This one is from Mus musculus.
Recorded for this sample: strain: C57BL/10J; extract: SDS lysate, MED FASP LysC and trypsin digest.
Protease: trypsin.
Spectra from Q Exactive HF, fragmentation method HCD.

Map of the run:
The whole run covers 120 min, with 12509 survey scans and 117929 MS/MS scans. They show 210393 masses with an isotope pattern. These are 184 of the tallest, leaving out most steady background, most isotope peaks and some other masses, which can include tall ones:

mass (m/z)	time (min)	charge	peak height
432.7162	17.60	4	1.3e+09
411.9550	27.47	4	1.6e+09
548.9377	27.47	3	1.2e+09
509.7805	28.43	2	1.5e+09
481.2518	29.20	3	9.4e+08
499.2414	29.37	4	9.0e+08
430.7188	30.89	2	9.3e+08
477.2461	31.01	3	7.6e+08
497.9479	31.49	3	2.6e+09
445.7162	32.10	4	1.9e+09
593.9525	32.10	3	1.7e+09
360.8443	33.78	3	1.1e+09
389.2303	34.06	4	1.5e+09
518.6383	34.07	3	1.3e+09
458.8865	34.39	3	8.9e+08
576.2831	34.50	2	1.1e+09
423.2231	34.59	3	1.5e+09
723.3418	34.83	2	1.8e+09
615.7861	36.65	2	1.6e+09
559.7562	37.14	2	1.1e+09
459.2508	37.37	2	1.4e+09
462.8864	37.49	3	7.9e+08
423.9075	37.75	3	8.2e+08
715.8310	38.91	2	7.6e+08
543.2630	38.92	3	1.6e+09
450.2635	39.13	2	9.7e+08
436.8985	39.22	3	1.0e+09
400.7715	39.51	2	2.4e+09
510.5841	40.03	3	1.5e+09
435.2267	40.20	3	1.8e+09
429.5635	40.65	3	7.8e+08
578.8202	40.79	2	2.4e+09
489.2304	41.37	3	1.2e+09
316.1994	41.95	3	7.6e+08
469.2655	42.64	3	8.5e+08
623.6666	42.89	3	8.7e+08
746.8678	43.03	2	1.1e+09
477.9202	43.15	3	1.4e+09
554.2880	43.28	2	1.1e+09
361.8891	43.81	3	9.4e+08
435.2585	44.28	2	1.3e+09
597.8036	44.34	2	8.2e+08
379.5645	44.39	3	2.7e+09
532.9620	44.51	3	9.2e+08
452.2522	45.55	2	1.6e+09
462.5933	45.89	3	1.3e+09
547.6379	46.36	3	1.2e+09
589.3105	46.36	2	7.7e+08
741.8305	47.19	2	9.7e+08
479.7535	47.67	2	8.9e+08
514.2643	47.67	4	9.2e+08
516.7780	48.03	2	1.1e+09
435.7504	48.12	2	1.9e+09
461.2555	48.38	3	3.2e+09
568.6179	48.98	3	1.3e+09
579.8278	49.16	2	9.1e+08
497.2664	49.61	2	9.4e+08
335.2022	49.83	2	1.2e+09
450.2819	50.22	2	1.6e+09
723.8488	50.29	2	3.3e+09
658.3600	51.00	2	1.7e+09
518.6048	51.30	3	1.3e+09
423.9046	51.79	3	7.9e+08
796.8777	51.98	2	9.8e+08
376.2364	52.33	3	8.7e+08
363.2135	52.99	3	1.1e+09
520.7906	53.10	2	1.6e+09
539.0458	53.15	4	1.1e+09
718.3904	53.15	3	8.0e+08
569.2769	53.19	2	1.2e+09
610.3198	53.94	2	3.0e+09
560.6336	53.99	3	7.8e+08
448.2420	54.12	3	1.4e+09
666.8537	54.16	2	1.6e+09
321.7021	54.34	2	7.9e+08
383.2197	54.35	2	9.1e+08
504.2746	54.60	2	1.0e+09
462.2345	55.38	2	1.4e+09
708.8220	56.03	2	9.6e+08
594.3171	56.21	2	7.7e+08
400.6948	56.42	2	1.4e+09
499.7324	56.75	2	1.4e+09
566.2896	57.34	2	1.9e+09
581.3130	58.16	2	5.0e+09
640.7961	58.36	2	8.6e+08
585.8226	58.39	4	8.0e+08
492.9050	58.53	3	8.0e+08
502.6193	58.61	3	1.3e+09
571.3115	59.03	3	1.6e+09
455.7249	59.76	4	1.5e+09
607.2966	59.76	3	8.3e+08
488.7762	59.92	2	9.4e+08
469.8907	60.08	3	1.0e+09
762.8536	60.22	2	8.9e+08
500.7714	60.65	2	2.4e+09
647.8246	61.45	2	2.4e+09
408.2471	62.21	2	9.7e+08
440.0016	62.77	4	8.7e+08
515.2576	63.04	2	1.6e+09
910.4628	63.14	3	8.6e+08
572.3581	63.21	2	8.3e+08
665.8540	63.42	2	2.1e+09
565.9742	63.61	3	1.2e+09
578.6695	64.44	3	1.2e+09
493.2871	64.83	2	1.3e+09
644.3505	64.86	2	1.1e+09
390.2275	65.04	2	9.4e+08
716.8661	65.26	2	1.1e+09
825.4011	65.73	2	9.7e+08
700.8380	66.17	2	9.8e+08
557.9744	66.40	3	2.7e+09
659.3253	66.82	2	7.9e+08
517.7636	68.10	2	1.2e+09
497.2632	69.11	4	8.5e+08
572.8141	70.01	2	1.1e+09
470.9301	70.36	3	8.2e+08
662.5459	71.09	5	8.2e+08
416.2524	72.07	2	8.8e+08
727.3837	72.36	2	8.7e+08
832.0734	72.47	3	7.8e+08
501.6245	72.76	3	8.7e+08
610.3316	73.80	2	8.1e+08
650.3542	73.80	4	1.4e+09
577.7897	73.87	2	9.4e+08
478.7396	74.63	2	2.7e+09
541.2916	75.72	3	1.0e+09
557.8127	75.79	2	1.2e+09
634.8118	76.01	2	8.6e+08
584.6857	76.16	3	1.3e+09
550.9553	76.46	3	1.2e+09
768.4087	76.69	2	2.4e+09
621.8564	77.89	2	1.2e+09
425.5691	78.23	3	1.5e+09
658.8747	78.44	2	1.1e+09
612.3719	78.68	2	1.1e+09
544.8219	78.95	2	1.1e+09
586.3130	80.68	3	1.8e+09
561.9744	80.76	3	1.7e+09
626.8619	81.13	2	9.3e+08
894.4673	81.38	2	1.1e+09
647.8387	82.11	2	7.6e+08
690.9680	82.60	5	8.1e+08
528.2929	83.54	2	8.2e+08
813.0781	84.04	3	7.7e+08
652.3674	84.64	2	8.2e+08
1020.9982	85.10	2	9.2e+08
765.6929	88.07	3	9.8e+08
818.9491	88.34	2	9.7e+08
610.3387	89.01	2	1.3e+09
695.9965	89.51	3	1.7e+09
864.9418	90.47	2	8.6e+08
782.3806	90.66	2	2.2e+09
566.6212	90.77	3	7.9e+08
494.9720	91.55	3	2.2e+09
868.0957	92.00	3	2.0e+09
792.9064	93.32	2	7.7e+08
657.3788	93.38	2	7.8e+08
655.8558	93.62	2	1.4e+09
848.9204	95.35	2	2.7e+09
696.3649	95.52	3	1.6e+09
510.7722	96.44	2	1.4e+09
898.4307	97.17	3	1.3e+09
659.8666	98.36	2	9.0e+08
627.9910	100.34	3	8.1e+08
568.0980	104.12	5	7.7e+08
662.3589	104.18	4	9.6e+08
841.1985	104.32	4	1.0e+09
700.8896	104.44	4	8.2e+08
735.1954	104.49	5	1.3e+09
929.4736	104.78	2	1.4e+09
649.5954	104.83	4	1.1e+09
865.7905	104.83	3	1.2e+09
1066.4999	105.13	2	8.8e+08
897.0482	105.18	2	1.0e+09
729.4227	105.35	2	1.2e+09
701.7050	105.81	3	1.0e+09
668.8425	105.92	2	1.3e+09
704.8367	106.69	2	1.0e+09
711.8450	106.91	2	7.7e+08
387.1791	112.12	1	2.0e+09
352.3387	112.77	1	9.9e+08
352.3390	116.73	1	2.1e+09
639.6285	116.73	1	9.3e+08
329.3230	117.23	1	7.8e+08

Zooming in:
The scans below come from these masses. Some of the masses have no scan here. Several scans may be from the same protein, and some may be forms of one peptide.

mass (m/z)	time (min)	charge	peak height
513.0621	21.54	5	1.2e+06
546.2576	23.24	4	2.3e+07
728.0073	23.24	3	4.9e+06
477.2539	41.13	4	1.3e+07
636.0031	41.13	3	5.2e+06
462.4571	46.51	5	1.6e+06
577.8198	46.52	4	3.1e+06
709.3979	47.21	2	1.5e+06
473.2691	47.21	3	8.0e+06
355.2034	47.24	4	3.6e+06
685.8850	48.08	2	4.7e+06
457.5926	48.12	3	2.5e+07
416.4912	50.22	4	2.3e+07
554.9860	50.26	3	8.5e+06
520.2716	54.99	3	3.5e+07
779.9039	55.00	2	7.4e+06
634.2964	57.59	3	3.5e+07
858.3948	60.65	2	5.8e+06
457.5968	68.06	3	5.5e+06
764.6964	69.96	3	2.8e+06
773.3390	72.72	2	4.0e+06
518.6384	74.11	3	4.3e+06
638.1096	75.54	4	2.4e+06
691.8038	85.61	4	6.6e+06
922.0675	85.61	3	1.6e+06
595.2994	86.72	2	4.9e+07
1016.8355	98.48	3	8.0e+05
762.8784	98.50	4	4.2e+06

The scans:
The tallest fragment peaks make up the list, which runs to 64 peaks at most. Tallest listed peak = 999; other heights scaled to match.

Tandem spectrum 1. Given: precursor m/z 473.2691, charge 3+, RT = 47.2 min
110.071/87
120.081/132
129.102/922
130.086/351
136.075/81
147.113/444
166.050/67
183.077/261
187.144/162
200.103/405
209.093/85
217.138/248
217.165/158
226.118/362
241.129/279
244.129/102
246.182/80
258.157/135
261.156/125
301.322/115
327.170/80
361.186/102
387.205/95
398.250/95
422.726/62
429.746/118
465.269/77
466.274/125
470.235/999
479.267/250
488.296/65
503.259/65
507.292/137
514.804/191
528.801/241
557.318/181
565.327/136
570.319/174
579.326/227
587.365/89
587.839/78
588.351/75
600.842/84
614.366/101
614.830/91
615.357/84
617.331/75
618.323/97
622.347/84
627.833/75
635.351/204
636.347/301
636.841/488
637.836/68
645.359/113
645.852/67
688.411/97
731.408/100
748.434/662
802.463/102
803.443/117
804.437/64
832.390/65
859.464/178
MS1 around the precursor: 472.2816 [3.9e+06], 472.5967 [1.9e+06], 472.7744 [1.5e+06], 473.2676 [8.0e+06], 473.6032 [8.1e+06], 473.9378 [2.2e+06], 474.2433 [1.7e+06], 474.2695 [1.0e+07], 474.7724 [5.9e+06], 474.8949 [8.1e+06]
Fragment annotation:
b4 470.235
y1-H2O 129.102
y1 147.113
y1-NH3 130.086
b11++ 636.347
b2-NH3 241.129
b8++ 479.267
b9++ 528.801
b10++ 579.326
b10-H2O++ 570.319
b2 258.157
imm F 120.081
y2 261.156
y8-NH3++ 466.274
y2-NH3 244.129
b6++ 387.205
b11-NH3++ 627.833
internal-FRAL 488.296
b7++ 422.726
First choice: TRPDFRALVTNK
Confidence: 0.99
Competing matches: -
From: Glutamate receptor ionotropic, NMDA 2B (Grin2b, Q01097)

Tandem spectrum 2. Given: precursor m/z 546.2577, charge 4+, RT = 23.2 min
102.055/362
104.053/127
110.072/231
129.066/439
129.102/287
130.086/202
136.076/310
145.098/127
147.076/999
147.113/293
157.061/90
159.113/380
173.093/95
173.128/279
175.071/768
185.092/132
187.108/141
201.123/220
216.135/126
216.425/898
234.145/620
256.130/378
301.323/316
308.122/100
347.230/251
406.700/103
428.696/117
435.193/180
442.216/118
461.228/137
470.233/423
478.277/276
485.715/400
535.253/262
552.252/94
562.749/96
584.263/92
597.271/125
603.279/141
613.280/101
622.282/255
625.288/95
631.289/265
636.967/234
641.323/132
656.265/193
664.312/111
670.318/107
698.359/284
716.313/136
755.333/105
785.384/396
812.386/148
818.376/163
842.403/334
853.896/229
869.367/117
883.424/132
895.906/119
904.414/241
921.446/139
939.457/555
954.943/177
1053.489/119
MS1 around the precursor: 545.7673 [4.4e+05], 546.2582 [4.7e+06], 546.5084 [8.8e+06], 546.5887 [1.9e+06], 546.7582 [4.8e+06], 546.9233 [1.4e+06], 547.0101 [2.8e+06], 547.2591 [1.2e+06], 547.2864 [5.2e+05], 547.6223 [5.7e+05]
Fragment annotation:
a2 147.076
b2 175.071
y2 234.145
y9 939.457
internal-AG 129.066
y9++ 470.233
y7 785.384
internal-SV-CO 159.113
b3-H2O 256.130
y8 842.403
imm Y 136.076
y1 147.113
y1-H2O 129.102
y6 698.359
internal-VT-CO 173.128
y4 478.277
b12++ 622.282
y3 347.230
y17++ 904.414
y18+++ 636.967
imm H 110.072
y16++ 853.896
internal-VT 201.123
y1-NH3 130.086
y18++ 954.943
y15++ 818.376
internal-SV 187.108
y17+++ 603.279
y9-H2O 921.446
y9-H2O++ 461.228
y5 641.323
imm M 104.053
internal-TA-CO 145.098
y2-H2O 216.135
y17-NH3++ 895.906
y10 1053.489
b12-H2O++ 613.280
internal-SGY 308.122
internal-TA 173.093
b2-H2O 157.061
First choice: SSVTTAGHHHNNPGSGYMLSK
Confidence: 0.99
Competing matches: -
From: Glutamate receptor ionotropic, NMDA 2B (Grin2b, Q01097)

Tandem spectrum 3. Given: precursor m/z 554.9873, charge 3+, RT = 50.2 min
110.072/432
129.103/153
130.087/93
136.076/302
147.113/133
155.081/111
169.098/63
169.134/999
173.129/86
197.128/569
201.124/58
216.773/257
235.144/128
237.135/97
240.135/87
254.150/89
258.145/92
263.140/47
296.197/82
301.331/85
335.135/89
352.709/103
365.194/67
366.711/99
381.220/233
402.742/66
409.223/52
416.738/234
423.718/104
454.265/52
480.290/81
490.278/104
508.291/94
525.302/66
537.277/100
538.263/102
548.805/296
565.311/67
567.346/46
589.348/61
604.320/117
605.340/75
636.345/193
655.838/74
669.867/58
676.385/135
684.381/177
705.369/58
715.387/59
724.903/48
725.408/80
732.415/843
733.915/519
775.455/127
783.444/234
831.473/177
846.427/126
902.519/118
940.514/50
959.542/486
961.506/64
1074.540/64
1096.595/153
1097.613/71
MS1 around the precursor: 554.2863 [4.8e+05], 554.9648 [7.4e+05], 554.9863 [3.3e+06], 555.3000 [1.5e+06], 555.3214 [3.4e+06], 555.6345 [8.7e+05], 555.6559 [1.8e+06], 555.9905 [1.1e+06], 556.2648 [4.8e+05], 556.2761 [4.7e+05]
Fragment annotation:
a2 169.134
y6 732.415
b2 197.128
y14++ 733.915
y9 959.542
imm H 110.072
y10++ 548.805
b9++ 416.738
y15++ 783.444
b8++ 381.220
y13++ 684.381
y10 1096.595
y1-H2O 129.103
y1 147.113
y8 902.519
internal-PG 155.081
b7++ 352.709
y6++ 366.711
y1-NH3 130.087
y2-NH3 258.145
internal-VPG 254.150
b3 296.197
y14-NH3++ 725.408
y11++ 605.340
internal-HGAV 365.194
y6-NH3 715.387
b5 454.265
y14-H2O++ 724.903
b6 567.346
First choice: PVVSALHGAVPGRFQK
Confidence: 0.99
Competing matches: -
From: Glutamate receptor ionotropic, NMDA 2B (Grin2b, Q01097)

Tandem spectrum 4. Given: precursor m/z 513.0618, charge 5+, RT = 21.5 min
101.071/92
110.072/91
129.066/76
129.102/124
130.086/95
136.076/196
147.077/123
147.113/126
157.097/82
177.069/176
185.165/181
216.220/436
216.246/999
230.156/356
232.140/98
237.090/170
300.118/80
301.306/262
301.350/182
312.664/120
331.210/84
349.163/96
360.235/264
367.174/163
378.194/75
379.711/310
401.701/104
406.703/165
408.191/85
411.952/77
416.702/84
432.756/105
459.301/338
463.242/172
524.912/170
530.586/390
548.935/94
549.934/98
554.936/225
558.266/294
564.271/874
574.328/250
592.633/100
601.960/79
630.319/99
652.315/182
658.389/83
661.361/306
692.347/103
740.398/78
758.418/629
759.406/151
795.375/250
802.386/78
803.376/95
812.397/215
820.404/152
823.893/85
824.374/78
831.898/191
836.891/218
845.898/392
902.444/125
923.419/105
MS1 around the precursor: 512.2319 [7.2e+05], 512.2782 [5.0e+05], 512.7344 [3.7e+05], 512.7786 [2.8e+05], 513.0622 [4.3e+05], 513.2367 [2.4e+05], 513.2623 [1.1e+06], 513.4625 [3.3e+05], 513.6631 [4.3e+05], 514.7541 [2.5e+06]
Fragment annotation:
b15+++ 564.271
y7 758.418
b15++ 845.898
b14+++ 530.586
y4++ 230.156
y4 459.301
y7++ 379.711
y6 661.361
y3 360.235
y5 574.328
b14++ 795.375
b15-H2O++ 836.891
imm Y 136.076
b6 652.315
y1 147.113
b16++ 902.444
y1-H2O 129.102
a2 147.077
y1-NH3 130.086
imm Q 101.071
imm H 110.072
b7++ 408.191
internal-VG 157.097
internal-PSD 300.118
b16+++ 601.960
y7-H2O 740.398
First choice: SSSRPHYSQTTRSNTLPSDVGRK
Confidence: 0.90
Competing matches: -
From: Glutamate receptor-interacting protein 1 (Grip1, Q925T6)

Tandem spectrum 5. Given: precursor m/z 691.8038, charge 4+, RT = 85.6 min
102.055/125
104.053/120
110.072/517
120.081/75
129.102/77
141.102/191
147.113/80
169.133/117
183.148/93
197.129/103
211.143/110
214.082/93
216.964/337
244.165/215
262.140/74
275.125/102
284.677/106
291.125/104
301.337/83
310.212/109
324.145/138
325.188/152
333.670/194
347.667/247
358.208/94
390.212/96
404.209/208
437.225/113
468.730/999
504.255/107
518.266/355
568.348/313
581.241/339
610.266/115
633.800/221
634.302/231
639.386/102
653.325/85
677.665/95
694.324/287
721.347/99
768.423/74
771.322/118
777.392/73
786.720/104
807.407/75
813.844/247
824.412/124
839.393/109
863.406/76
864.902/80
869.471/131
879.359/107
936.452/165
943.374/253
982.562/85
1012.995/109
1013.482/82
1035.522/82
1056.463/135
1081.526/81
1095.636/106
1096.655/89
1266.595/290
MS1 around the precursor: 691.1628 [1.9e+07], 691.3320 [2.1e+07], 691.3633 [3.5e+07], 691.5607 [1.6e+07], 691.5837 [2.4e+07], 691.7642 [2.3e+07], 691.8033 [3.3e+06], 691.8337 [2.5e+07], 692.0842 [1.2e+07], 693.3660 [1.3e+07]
Fragment annotation:
imm H 110.072
b14++ 813.844
b19++ 1056.463
imm E 102.055
imm M 104.053
b11++ 610.266
y8 839.393
b15++ 879.359
y6 653.325
y1 147.113
y1-H2O 129.102
imm F 120.081
First choice: GRFMDGSPYAHMFEMPAGESSFANK
Confidence: 0.85
Competing matches: -
From: Glutamate receptor ionotropic, NMDA 2B (Grin2b, Q01097)
Probably co-isolated: DGRDHIIEVVGSSMPLIGDHQDEDK (4+), giving y2 262.140, b5 581.241, b6 694.324, y6 771.322, b7 807.407, b8 936.452, y8 943.374, b9 1035.522, y11 1266.595

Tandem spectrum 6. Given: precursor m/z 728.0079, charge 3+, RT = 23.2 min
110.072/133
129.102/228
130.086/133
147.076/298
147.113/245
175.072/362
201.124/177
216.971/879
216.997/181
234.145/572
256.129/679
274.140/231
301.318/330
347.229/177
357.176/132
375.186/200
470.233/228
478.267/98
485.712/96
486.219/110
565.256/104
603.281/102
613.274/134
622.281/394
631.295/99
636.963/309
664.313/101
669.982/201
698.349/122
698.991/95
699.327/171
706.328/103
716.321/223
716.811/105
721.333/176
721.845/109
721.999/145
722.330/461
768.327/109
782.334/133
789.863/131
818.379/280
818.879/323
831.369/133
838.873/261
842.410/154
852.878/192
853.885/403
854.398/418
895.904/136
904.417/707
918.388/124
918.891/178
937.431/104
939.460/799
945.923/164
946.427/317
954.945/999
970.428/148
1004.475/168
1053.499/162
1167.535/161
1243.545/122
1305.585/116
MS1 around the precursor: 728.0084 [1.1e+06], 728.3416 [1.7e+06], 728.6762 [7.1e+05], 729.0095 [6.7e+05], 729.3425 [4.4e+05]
The same neutral mass as scan 2, at another charge and at about the same time. The peaks in common include that scan's y9, y9++, y10, y15++, y16++, y17++, y18++ and y18+++.
Fragment annotation:
y18++ 954.945
y9 939.460
y17++ 904.417
b3-H2O 256.129
y2 234.145
precursor-NH3+++ 722.330
y16++ 853.885
b12++ 622.281
b2 175.072
y15++ isotope 818.879
y18-NH3++ 946.427
y18+++ 636.963
a2 147.076
y15++ 818.379
y1 147.113
b3 274.140
y9++ 470.233
y1-H2O 129.102
y19+++ 669.982
b4 375.186
b17++ 852.878
b18++ isotope 918.891
y3 347.229
internal-VT 201.124
y13++ 721.333
b14++ 699.327
y19++ 1004.475
y18-H2O++ 945.923
y10 1053.499
y11 1167.535
y8 842.410
precursor-H2O+++ 721.999
y17-NH3++ 895.904
b12-H2O++ 613.274
y1-NH3 130.086
imm H 110.072
b4-H2O 357.176
y14++ 789.863
b18++ 918.388
y6 698.349
b12 1243.545
b11++ 565.256
y4 478.267
First choice: SSVTTAGHHHNNPGSGYMLSK
Confidence: 0.99
Competing matches: -
From: Glutamate receptor ionotropic, NMDA 2B (Grin2b, Q01097)

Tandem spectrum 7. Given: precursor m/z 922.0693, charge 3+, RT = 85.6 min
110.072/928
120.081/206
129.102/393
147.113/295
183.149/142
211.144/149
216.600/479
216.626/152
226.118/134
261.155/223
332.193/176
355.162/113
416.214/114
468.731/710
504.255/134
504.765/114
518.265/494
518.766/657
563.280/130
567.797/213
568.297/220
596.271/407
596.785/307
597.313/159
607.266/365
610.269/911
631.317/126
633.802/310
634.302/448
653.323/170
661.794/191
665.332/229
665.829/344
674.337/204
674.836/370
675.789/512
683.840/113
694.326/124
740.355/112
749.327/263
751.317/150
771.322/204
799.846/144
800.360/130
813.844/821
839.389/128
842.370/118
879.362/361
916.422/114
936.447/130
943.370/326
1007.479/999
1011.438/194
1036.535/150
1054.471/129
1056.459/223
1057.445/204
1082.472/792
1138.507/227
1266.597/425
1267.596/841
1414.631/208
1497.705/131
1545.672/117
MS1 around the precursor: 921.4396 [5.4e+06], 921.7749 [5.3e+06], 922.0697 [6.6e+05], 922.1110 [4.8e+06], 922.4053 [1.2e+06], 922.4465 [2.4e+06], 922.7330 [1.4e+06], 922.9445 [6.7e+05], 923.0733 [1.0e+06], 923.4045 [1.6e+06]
The same neutral mass as scan 5, at another charge and at about the same time. Recurring here: that scan's b11++, b14++, b15++, y1, y6 and y8.
Fragment annotation:
y10 1007.479
imm H 110.072
b11++ 610.269
b14++ 813.844
b10 1082.472
b12++ 675.789
y1-H2O 129.102
b5 607.266
b15++ 879.362
y1 147.113
b13++ 749.327
y2 261.155
y13 1414.631
imm F 120.081
b9 1011.438
y3 332.193
y6 653.323
b7 751.317
internal-PAG 226.118
a10 1054.471
y8 839.389
y14 1545.672
internal-PAGE 355.162
First choice: GRFMDGSPYAHMFEMPAGESSFANK
Confidence: 0.99
Competing matches: -
From: Glutamate receptor ionotropic, NMDA 2B (Grin2b, Q01097)
Probably co-isolated: DGRDHIIEVVGSSMPLIGDHQDEDK (3+), giving b6 694.326, y6 771.322, b8 936.447, y8 943.370, y9 1056.459, y11 1266.597

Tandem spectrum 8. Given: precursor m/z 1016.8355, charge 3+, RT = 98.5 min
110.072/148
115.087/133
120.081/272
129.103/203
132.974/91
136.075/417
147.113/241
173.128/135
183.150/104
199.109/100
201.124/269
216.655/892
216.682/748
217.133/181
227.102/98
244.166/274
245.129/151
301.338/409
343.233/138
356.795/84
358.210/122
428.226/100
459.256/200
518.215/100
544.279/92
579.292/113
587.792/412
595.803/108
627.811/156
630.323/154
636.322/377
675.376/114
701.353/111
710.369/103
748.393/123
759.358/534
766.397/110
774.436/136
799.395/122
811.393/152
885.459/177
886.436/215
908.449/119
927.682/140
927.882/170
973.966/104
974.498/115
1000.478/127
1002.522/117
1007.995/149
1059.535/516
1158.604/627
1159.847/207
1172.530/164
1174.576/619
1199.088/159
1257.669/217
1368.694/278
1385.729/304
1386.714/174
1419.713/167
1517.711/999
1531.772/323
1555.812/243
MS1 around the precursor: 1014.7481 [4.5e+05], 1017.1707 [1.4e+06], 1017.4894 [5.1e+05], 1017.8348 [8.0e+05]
Fragment annotation:
y14 1517.711
b10 1174.576
y14++ 759.358
imm Y 136.075
b10++ 587.792
b11++ 636.322
b13 1531.772
imm F 120.081
b2 201.124
y1 147.113
y1-H2O 129.103
internal-FIPT 459.256
y8 885.459
y11 1172.530
b11-NH3++ 627.811
imm H 110.072
a2 173.128
y9 1000.478
internal-PFI 358.210
b10-NH3++ 579.292
b12-NH3++ 701.353
b13++ 766.397
y4 428.226
First choice: SLYPDRVTQNPFIPTFGDDQCLLHGSK
Confidence: 0.90
Competing matches: -
From: Glutamate receptor ionotropic, NMDA 2B (Grin2b, Q01097)

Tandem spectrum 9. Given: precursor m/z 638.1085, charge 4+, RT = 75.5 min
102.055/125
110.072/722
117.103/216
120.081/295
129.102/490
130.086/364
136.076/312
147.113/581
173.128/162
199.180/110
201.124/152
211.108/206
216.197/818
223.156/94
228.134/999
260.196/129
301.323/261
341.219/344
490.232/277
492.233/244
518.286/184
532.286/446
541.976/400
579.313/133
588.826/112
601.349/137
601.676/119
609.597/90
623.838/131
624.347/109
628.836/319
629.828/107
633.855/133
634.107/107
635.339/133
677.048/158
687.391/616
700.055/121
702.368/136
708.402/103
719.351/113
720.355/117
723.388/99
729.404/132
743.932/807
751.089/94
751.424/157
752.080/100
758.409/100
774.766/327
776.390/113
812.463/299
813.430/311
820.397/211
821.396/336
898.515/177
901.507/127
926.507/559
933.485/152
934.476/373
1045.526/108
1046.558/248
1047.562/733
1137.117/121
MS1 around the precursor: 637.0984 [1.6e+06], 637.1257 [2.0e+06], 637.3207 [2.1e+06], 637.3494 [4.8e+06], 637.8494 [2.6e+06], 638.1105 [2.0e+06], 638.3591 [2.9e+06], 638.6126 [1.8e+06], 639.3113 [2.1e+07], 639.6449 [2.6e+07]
Fragment annotation:
b3 228.134
y14++ 743.932
imm H 110.072
y13++ 687.391
y1 147.113
b10 926.507
y1-H2O 129.102
b11++ 532.286
y15+++ 541.976
y1-NH3 130.086
y22+++ 774.766
b9 813.430
y15++ 812.463
a10 898.515
internal-SL-CO 173.128
b20+++ 677.048
y21+++ isotope 751.424
internal-SL 201.124
precursor-NH3++++ 633.855
y6 635.339
y2 260.196
b18++ 901.507
imm E 102.055
b12++ 588.826
precursor-NH3++++ isotope 634.107
y21+++ 751.089
y23++++ 609.597
First choice: GGLAERTGAIHIGDRILAINSSSLK
Confidence: 0.90
Competing matches: -
From: Glutamate receptor-interacting protein 1 (Grip1, Q925T6)

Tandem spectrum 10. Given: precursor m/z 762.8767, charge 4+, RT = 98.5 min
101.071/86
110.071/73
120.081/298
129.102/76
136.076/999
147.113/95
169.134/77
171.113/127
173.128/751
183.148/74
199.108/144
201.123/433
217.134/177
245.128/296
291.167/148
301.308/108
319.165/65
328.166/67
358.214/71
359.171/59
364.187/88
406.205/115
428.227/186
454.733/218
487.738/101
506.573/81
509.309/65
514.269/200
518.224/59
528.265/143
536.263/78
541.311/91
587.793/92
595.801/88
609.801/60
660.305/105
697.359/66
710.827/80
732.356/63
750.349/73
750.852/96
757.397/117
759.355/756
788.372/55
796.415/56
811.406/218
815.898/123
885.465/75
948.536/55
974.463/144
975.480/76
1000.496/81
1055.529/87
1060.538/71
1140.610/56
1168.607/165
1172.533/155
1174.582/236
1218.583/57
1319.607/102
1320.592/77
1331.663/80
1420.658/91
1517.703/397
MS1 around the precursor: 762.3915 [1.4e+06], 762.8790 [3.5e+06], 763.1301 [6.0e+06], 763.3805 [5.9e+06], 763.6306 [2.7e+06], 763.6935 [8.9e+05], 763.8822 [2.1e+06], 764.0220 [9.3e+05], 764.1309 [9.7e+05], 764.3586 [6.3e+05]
The same neutral mass as scan 8, in a different charge state and at about the same time. Shared peaks include that scan's b10++, y1, y4, y8, y9, y11, y14 and y14++.
Fragment annotation:
imm Y 136.076
y14++ 759.355
a2 173.128
b2 201.123
y14 1517.703
imm F 120.081
internal-PF 245.128
b10 1174.582
y4 428.227
internal-PF-CO 217.134
y11 1172.533
y3 291.167
internal-PT 199.108
internal-PT-CO 171.113
y15++ 815.898
y7 757.397
y12++ 660.305
y12 1319.607
y14-NH3++ 750.852
y1 147.113
b10++ 587.793
y5 541.311
y13 1420.658
b3 364.187
imm Q 101.071
y9 1000.496
y14+++ 506.573
y13++ 710.827
y1-H2O 129.102
y8 885.465
imm H 110.071
y14-H2O++ 750.349
internal-PFI 358.214
b9 1060.538
internal-PDRVTQ 697.359
b6 732.356
internal-PTFGD 518.224
internal-NPF 359.171
First choice: SLYPDRVTQNPFIPTFGDDQCLLHGSK
Confidence: 0.99
Competing matches: -
From: Glutamate receptor ionotropic, NMDA 2B (Grin2b, Q01097)

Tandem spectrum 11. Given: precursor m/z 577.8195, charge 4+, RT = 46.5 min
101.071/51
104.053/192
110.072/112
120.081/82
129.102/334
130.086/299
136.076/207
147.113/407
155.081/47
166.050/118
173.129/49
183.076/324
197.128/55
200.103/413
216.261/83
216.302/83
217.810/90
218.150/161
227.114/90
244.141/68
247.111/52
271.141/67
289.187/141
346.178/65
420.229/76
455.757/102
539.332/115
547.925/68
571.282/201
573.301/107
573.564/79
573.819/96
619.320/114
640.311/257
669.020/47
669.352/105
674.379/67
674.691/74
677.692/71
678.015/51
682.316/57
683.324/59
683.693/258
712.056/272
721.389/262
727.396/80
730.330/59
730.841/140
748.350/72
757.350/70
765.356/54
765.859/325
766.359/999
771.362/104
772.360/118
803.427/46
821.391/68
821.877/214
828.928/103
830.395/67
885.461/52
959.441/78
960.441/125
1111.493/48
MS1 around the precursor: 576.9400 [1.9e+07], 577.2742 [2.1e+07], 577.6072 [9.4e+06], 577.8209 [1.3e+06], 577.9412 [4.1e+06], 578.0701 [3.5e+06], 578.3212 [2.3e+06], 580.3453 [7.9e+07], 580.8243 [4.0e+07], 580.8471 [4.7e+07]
Fragment annotation:
y1 147.113
y1-H2O 129.102
y1-NH3 130.086
b21+++ 721.389
b20+++ 683.693
b5 539.332
y16++ 828.928
precursor-NH3++++ isotope 573.819
b2-NH3 227.114
precursor-NH3++++ 573.564
b8-NH3++ 420.229
b2 244.141
b16++ 803.427
First choice: SRPVVITCVRPGGPADREGTIK
Confidence: 0.90
Competing matches: -
From: Glutamate receptor-interacting protein 1 (Grip1, Q925T6)

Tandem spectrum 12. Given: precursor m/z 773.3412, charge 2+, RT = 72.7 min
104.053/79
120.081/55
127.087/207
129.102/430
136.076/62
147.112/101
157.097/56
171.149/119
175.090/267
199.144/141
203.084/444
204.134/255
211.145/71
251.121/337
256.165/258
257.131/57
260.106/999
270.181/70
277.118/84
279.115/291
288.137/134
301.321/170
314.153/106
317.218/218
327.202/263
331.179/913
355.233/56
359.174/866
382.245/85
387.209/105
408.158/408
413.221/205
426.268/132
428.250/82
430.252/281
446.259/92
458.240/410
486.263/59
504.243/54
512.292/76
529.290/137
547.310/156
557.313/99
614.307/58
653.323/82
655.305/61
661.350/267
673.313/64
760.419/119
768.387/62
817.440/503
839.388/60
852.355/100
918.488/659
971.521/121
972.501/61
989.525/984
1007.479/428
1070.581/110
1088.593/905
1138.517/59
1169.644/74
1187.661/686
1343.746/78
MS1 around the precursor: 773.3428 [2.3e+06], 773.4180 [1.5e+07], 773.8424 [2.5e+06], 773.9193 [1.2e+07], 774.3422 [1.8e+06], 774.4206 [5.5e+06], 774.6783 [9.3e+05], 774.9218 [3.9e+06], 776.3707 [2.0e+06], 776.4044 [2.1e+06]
Compared with scan 7, the neutral mass is about 1218.52 Da lighter. Shared peaks include that scan's y1, y6, y8 and y10.
Fragment annotation:
y1-H2O 129.102
y10 1007.479
b3 408.158
a2 251.121
b2 279.115
y1 147.112
y6 653.323
imm M 104.053
y8 839.388
y11 1138.517
imm F 120.081
y10++ 504.243
First choice: MFEMPAGESSFANK
Confidence: 0.85
Competing matches: -
From: Glutamate receptor ionotropic, NMDA 2B (Grin2b, Q01097)

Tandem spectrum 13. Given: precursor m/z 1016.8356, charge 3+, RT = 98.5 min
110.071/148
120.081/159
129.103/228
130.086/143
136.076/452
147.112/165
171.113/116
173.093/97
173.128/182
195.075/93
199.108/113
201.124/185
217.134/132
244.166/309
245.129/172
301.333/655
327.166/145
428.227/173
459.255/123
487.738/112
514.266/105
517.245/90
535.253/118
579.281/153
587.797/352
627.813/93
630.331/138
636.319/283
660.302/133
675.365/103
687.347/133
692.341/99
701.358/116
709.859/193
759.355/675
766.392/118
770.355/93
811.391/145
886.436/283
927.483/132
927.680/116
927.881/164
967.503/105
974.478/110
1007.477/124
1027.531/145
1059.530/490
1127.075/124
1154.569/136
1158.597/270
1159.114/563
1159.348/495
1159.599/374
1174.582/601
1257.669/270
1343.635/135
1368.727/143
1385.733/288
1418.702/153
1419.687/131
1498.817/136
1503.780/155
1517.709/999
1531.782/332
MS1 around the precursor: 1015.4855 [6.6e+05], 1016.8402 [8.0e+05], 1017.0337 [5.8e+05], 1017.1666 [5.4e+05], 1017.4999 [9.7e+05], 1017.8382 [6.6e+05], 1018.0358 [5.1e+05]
Same precursor as scan 8 and at about the same time. Shared peaks include scan 8's b10++, b11++, b13, b13++, y1, y4, y14 and y14++.
Fragment annotation:
y14 1517.709
y14++ 759.355
b10 1174.582
imm Y 136.076
b10++ 587.797
b13 1531.782
b11++ 636.319
y1-H2O 129.103
b12++ 709.859
b2 201.124
a2 173.128
y4 428.227
internal-PF 245.129
y1 147.112
imm F 120.081
b10-NH3++ 579.281
b12 1418.702
imm H 110.071
y1-NH3 130.086
y12++ 660.302
internal-PF-CO 217.134
b13++ 766.392
internal-PT-CO 171.113
internal-PT 199.108
b17++ 967.503
b11-NH3++ 627.813
First choice: SLYPDRVTQNPFIPTFGDDQCLLHGSK
Confidence: 0.90
Competing matches: -
From: Glutamate receptor ionotropic, NMDA 2B (Grin2b, Q01097)

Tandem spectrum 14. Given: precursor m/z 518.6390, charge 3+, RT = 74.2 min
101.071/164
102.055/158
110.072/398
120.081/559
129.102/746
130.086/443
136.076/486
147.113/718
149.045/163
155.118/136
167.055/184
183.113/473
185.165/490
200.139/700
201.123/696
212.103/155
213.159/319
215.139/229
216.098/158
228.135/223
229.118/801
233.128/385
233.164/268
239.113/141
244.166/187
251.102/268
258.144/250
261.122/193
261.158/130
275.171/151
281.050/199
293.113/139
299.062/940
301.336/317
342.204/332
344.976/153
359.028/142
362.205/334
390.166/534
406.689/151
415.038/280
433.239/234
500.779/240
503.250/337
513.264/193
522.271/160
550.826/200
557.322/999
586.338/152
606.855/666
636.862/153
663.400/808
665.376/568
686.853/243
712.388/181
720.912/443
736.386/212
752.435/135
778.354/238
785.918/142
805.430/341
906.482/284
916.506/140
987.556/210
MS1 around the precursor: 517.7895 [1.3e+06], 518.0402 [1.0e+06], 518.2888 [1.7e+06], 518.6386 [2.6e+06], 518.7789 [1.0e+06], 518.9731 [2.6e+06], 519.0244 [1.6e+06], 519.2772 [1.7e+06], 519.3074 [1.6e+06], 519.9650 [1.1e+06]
Fragment annotation:
y10++ 557.322
y12++ 663.400
b2 229.118
y1-H2O 129.102
y1 147.113
a2 201.123
y11++ 606.855
y1-NH3 130.086
y13++ 720.912
y3 362.205
b3 342.204
y2-NH3 258.144
y9++ 500.779
y4 433.239
imm Q 101.071
y2 275.171
First choice: LDLVISRNPLASQK
Confidence: 0.99
Competing matches: -
From: Glutamate receptor-interacting protein 1 (Grip1, Q925T6)

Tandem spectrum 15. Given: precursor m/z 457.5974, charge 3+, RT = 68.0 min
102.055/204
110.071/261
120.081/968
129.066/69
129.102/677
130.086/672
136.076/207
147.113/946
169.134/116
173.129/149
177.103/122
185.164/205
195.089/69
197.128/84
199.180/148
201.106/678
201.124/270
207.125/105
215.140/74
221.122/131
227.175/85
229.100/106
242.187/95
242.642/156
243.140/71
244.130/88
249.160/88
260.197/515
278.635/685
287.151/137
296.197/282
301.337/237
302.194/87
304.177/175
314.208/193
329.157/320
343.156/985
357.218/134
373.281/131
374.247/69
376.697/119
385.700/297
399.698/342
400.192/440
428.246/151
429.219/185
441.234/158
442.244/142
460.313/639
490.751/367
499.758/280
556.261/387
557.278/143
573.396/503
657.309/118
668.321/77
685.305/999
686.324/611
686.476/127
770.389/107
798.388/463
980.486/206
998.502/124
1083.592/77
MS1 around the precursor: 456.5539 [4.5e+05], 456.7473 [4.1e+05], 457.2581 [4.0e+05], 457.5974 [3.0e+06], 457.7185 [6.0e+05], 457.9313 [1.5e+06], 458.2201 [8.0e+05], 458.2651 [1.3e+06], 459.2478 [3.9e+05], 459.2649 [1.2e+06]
Fragment annotation:
b5 685.305
b5++ 343.156
imm F 120.081
y1 147.113
b4++ 278.635
y1-H2O 129.102
y1-NH3 130.086
y4 460.313
y2 260.197
y5 573.396
b6 798.388
b4 556.261
b8-H2O++ 490.751
b6++ 399.698
internal-IIS-H2O 296.197
b8++ 499.758
internal-IS 201.124
imm H 110.071
b8-H2O 980.486
imm E 102.055
internal-IIS 314.208
b2 304.177
b3 441.234
internal-IS-CO 173.129
internal-II-CO 199.180
b2-NH3 287.151
y3 373.281
b3++ 221.122
y6 686.476
b8 998.502
a5 657.309
a6 770.389
y2-H2O 242.187
internal-II 227.175
First choice: FRHDEIISLLK
Confidence: 0.99
Competing matches: -
From: Glutamate receptor-interacting protein 1 (Grip1, Q925T6)

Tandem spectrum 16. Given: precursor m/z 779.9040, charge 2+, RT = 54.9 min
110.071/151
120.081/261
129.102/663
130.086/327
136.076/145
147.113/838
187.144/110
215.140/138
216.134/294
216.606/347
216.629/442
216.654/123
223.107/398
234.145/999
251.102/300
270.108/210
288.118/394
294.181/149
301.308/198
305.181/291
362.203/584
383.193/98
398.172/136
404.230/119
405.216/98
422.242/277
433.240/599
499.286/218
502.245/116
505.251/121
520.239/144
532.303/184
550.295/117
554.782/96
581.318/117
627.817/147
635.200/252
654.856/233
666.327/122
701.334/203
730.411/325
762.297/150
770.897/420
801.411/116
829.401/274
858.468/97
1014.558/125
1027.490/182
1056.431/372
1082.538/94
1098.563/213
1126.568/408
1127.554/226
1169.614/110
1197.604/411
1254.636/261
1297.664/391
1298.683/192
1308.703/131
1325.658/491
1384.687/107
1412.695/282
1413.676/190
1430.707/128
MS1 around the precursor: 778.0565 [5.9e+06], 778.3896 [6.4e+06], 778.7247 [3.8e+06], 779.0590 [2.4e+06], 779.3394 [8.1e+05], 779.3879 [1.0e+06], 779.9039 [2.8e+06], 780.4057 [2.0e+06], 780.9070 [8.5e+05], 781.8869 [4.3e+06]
Fragment annotation:
y2 234.145
y1 147.113
y1-H2O 129.102
y5 433.240
y4 362.203
b12 1325.658
precursor-H2O++ 770.897
b10 1197.604
b9 1126.568
a2 223.107
a12 1297.664
y1-NH3 130.086
y8 730.411
b2 251.102
y2-H2O 216.134
y3 305.181
b13 1412.695
b6 829.401
b11 1254.636
imm F 120.081
y12++ 654.856
b5 701.334
y6 532.303
b8 1027.490
b11++ 627.817
imm Y 136.076
b3 398.172
y12 1308.703
y10 1014.558
b8-H2O++ 505.251
y11++ 581.318
a10 1169.614
y9 858.468
b9-H2O++ 554.782
First choice: SYFFRQPTVAGASK
Confidence: 0.99
Competing matches: -
From: Glutamate receptor ionotropic, NMDA 2B (Grin2b, Q01097)

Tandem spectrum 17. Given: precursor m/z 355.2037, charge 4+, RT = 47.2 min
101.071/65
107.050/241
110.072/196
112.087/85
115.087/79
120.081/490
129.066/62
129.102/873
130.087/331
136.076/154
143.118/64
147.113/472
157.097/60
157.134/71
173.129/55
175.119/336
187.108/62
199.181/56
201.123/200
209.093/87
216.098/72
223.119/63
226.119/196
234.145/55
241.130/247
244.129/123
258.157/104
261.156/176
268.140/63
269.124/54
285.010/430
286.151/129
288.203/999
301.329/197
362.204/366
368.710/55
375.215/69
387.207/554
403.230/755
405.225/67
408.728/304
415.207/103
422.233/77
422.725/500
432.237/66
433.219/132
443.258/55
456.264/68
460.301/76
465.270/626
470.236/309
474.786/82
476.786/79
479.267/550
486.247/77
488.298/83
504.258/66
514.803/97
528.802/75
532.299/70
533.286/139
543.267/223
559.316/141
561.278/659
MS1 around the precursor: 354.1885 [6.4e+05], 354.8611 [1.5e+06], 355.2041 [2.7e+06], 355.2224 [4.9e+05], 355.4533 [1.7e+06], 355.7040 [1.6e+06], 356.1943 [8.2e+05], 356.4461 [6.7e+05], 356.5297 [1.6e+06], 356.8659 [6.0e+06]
The same neutral mass as scan 1, at another charge and at about the same time. Shared peaks include that scan's b2, b4, b6++, b7++, b8++, b9++, y1 and y2.
Fragment annotation:
y1-H2O 129.102
b6++ 387.207
b8++ 479.267
b7++ 422.725
imm F 120.081
y1 147.113
y3 362.204
y1-NH3 130.087
b4 470.236
b2-NH3 241.130
y2 261.156
y2-NH3 244.129
b2 258.157
imm R-NH3 112.087
internal-FRAL 488.298
y8++ 474.786
b9++ 528.802
y9++ 532.299
internal-FRA 375.215
y4-H2O 443.258
First choice: TRPDFRALVTNK
Confidence: 0.99
Competing matches: -
From: Glutamate receptor ionotropic, NMDA 2B (Grin2b, Q01097)

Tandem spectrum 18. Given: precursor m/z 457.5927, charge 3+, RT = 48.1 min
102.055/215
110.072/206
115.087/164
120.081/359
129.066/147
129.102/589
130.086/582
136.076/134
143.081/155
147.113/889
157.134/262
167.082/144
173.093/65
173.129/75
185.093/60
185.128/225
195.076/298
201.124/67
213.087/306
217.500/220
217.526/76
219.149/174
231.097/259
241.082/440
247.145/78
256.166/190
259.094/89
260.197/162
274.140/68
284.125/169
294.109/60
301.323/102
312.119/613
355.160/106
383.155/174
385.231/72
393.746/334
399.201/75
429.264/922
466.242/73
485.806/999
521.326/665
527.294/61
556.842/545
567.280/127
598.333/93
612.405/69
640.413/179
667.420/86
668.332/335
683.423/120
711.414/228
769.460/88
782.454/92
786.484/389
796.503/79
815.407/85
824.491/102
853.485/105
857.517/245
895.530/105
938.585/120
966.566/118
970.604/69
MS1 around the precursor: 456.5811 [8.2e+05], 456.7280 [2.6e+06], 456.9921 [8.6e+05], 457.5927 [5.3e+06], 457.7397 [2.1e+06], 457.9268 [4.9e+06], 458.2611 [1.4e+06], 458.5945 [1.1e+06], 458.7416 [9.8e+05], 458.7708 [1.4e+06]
Fragment annotation:
y9++ 485.806
y8++ 429.264
y1 147.113
y10++ 521.326
b3-H2O 312.119
y1-H2O 129.102
y1-NH3 130.086
y11++ 556.842
b2-H2O 241.082
y7 786.484
y7++ 393.746
internal-AL-CO 157.134
a2 231.097
y8 857.517
internal-AL 185.128
a1 102.055
internal-AAL 256.166
b4-H2O 383.155
internal-AA-CO 115.087
y2 260.197
internal-AA 143.081
b6-H2O 567.280
b2 259.094
y7-NH3 769.460
internal-SL-CO 173.129
y7-NH3++ 385.231
y9 970.604
internal-SVS 274.140
internal-SL 201.124
internal-PRSVS 527.294
First choice: EEAALAPRSVSLK
Confidence: 0.99
Competing matches: -
From: Glutamate receptor ionotropic, NMDA 2B (Grin2b, Q01097)

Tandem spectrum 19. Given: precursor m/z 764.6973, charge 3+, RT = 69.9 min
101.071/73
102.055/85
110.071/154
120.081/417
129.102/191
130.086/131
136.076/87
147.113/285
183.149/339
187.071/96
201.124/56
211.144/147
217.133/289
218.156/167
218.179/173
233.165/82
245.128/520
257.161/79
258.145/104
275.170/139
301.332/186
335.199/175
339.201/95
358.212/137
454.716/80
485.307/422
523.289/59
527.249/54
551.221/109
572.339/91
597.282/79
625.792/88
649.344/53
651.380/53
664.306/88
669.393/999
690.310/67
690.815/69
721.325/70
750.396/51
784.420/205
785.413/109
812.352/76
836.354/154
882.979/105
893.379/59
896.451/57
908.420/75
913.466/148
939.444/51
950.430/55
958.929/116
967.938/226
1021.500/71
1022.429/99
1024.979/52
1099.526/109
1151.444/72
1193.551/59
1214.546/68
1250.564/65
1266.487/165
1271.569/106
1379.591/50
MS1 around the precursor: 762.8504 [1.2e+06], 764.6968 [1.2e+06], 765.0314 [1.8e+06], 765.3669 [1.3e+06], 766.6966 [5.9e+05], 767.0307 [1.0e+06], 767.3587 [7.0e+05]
Fragment annotation:
y6 669.393
b2 245.128
y4 485.307
imm F 120.081
internal-PI-CO 183.149
a2 217.133
y1 147.113
y19++ 967.938
y7 784.420
y1-H2O 129.102
y6++ 335.199
imm H 110.071
y8 913.466
internal-PI 211.144
y2 275.170
b3 358.212
y1-NH3 130.086
y19-H2O++ 958.929
y10 1099.526
internal-PGHSGD 551.221
y12 1271.569
y2-NH3 258.145
internal-GE 187.071
internal-PIQ 339.201
y5 572.339
b13++ 625.792
imm E 102.055
b9++ 454.716
y2-H2O 257.161
b12++ 597.282
b16++ 812.352
b9 908.420
imm Q 101.071
b10 1021.500
b14++ isotope 690.815
y11 1214.546
b14++ 690.310
b13 1250.564
b12 1193.551
internal-PSPIQ 523.289
b6 649.344
y6-H2O 651.380
First choice: FPIPGHSGDLGDGEEDPSPIQK
Confidence: 0.99
Competing matches: -
From: Glutamate receptor-interacting protein 1 (Grip1, Q925T6)

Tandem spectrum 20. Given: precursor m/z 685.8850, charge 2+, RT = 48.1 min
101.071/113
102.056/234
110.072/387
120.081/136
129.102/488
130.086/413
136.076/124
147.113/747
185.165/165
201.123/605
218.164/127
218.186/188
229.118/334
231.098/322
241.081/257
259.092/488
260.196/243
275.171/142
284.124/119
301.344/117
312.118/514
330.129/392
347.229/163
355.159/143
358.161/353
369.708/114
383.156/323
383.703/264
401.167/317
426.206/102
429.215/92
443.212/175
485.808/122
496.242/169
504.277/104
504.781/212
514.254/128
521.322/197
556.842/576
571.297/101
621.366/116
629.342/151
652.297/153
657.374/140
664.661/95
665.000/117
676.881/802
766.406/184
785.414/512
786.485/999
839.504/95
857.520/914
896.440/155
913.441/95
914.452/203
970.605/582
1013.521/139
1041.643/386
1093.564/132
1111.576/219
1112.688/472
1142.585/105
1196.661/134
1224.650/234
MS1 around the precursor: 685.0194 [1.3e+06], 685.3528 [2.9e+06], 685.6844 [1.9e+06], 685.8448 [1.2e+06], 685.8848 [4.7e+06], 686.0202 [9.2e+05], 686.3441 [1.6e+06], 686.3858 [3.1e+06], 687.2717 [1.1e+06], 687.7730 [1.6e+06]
Same neutral mass as scan 18, at another charge and at about the same time. The peaks in common include scan 18's y1, y2, y7, y8, y9, y9++, y10++ and y11++.
Fragment annotation:
y7 786.485
y8 857.520
precursor-H2O++ 676.881
y1 147.113
internal-SL 201.123
y9 970.605
y11++ 556.842
b3-H2O 312.118
y1-H2O 129.102
b2 259.092
y11 1112.688
y1-NH3 130.086
b3 330.129
y10 1041.643
b4-H2O 383.156
a2 231.098
b4 401.167
b2-H2O 241.081
y2 260.196
a1 102.056
b12 1224.650
b11 1111.576
y10++ 521.322
b5-H2O 496.242
y3 347.229
a12 1196.661
b11-H2O 1093.564
b5 514.254
y9++ 485.808
y12++ 621.366
y8-H2O 839.504
First choice: EEAALAPRSVSLK
Confidence: 0.99
Competing matches: -
From: Glutamate receptor ionotropic, NMDA 2B (Grin2b, Q01097)

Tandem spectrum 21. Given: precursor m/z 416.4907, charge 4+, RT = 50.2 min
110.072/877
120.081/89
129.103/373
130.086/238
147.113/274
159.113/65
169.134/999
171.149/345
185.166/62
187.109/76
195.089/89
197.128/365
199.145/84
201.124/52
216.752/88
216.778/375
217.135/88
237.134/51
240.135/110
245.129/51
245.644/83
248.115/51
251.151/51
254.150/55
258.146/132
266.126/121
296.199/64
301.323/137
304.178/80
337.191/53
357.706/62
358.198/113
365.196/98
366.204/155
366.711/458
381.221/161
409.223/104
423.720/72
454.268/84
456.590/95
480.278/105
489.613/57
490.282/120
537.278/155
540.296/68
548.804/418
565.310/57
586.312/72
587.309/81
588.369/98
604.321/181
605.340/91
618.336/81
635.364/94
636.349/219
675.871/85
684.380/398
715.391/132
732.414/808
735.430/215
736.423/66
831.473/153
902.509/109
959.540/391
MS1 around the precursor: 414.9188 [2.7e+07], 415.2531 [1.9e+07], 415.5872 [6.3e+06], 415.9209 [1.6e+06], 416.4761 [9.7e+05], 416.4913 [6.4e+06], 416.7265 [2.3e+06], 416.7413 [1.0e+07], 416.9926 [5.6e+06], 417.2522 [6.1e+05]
The same neutral mass as scan 3, in a different charge state and at about the same time. Recurring here: scan 3's y1, y6, y6++, y8, y9, y10++, y11++ and y13++.
Fragment annotation:
a2 169.134
imm H 110.072
y6 732.414
y6++ 366.711
y10++ 548.804
y13++ 684.380
y9 959.540
y1-H2O 129.103
b2 197.128
internal-VV-CO 171.149
y1 147.113
y1-NH3 130.086
b8++ 381.221
y10+++ 366.204
y7 831.473
y6-NH3 715.391
y2-NH3 258.146
internal-HGA 266.126
y6-NH3++ 358.198
y8 902.509
y9++ 480.278
internal-SALH 409.223
internal-HGAV 365.196
y13+++ 456.590
y5 635.364
y11++ 605.340
internal-HG 195.089
imm F 120.081
y13-NH3++ 675.871
internal-VV 199.145
b5 454.268
y5-NH3 618.336
internal-RF 304.178
internal-VS 187.109
internal-PGRFQ 586.312
y10-NH3++ 540.296
internal-VS-CO 159.113
b3 296.199
y14+++ 489.613
internal-VPG 254.150
internal-LH 251.151
First choice: PVVSALHGAVPGRFQK
Confidence: 0.99
Competing matches: -
From: Glutamate receptor ionotropic, NMDA 2B (Grin2b, Q01097)

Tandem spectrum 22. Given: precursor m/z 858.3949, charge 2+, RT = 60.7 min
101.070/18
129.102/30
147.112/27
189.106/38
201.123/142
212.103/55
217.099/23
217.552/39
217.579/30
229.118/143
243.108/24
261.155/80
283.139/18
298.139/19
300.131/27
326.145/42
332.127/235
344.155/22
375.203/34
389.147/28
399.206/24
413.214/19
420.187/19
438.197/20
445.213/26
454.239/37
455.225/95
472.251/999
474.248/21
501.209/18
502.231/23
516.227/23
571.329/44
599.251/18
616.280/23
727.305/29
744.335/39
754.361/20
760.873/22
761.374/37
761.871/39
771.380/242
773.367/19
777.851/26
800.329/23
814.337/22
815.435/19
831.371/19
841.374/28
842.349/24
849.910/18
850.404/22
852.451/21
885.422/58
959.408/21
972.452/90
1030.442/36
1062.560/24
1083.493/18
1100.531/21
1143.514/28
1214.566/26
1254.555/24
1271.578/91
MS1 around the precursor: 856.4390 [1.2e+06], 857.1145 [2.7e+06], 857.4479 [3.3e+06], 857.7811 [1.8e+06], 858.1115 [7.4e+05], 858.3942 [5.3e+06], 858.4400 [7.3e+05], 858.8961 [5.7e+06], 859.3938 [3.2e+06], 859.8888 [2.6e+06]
Fragment annotation:
y4 472.251
y7 771.380
b3 332.127
b2 229.118
a2 201.123
y4-NH3 455.225
y12 1271.578
y9 972.452
y2 261.155
y8 885.422
internal-NP 212.103
y5 571.329
internal-PNN 326.145
b7 744.335
internal-IC-CO 189.106
y4-H2O 454.239
y3 375.203
y1-H2O 129.102
b7-NH3 727.305
internal-GNQ 300.131
y1 147.112
y11 1214.566
b4 445.213
internal-NQ 243.108
y12-NH3 1254.555
b5 502.231
b6 616.280
internal-IC 217.099
b8-NH3 814.337
y10 1100.531
y7-NH3 754.361
b8 831.371
internal-IGNQ 413.214
imm Q 101.070
y10-NH3 1083.493
b6-NH3 599.251
First choice: DICIGNQSNPCVPNNK
Confidence: 0.99
Competing matches: -
From: Glutamate receptor ionotropic, NMDA 2B (Grin2b, Q01097)

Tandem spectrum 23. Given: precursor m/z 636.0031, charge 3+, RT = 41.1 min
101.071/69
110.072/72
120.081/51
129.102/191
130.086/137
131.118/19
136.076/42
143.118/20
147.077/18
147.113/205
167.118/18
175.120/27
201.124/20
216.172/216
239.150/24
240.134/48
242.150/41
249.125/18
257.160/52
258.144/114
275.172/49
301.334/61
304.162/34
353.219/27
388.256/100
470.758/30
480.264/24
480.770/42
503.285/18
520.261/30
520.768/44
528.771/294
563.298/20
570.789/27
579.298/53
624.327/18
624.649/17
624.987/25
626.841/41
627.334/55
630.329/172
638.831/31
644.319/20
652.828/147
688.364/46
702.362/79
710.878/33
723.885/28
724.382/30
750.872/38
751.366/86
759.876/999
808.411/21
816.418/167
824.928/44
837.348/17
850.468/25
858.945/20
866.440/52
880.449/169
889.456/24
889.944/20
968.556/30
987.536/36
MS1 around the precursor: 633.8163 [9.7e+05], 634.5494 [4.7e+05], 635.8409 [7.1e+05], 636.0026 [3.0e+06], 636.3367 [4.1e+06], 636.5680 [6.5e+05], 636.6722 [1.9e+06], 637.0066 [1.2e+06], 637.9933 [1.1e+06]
Fragment annotation:
b12++ 759.876
b8++ 528.771
y1 147.113
y1-H2O 129.102
precursor-NH3+++ 630.329
b14++ 880.449
b13++ 816.418
b10++ 652.828
y1-NH3 130.086
y2-NH3 258.144
y3 388.256
b12-NH3++ 751.366
b11++ 702.362
imm H 110.072
imm Q 101.071
b9++ 579.298
y2-H2O 257.160
imm F 120.081
y2 275.172
imm Y 136.076
internal-LQ 242.150
b12-H2O++ 750.872
b8-NH3++ 520.261
y7 850.468
b10-NH3++ 644.319
y4 503.285
internal-TF 249.125
First choice: LRRQHSYDTFVDLQK
Confidence: 0.99
Competing matches: -
From: Glutamate receptor ionotropic, NMDA 2B (Grin2b, Q01097)

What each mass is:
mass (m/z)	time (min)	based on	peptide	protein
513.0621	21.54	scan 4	SSSRPHYSQTTRSNTLPSDVGRK	Grip1
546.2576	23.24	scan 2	SSVTTAGHHHNNPGSGYMLSK	Grin2b
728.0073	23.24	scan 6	SSVTTAGHHHNNPGSGYMLSK	Grin2b
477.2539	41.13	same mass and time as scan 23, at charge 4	LRRQHSYDTFVDLQK	Grin2b
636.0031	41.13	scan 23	LRRQHSYDTFVDLQK	Grin2b
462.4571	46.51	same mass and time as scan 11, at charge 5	SRPVVITCVRPGGPADREGTIK	Grip1
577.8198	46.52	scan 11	SRPVVITCVRPGGPADREGTIK	Grip1
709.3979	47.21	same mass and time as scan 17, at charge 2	TRPDFRALVTNK	Grin2b
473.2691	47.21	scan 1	TRPDFRALVTNK	Grin2b
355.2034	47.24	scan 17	TRPDFRALVTNK	Grin2b
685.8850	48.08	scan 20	EEAALAPRSVSLK	Grin2b
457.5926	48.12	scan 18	EEAALAPRSVSLK	Grin2b
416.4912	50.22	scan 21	PVVSALHGAVPGRFQK	Grin2b
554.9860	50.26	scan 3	PVVSALHGAVPGRFQK	Grin2b
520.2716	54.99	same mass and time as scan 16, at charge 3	SYFFRQPTVAGASK	Grin2b
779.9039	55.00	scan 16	SYFFRQPTVAGASK	Grin2b
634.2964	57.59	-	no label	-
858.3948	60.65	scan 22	DICIGNQSNPCVPNNK	Grin2b
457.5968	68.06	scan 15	FRHDEIISLLK	Grip1
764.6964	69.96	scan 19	FPIPGHSGDLGDGEEDPSPIQK	Grip1
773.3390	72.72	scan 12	MFEMPAGESSFANK	Grin2b
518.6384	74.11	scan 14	LDLVISRNPLASQK	Grip1
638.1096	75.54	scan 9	GGLAERTGAIHIGDRILAINSSSLK	Grip1
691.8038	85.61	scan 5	GRFMDGSPYAHMFEMPAGESSFANK	Grin2b
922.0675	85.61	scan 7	GRFMDGSPYAHMFEMPAGESSFANK	Grin2b
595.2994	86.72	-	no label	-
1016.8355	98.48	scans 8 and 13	SLYPDRVTQNPFIPTFGDDQCLLHGSK	Grin2b
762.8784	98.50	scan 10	SLYPDRVTQNPFIPTFGDDQCLLHGSK	Grin2b

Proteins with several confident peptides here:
- Scans 1, 2, 3, 5, 6, 7, 8, 10, 12, 13, 16, 17, 18, 20, 21, 22 and 23: 10 peptides of Glutamate receptor ionotropic, NMDA 2B (Grin2b, Q01097). These scans cover residues 1298-1325 and 1328-1458 of its 1482 residues.
- Scans 4, 9, 11, 14, 15 and 19: 6 peptides of Glutamate receptor-interacting protein 1 (Grip1, Q925T6). These scans cover residues 112-122, 177-198, 704-728, 765-786, 957-979 and 1077-1090 of its 1127 residues.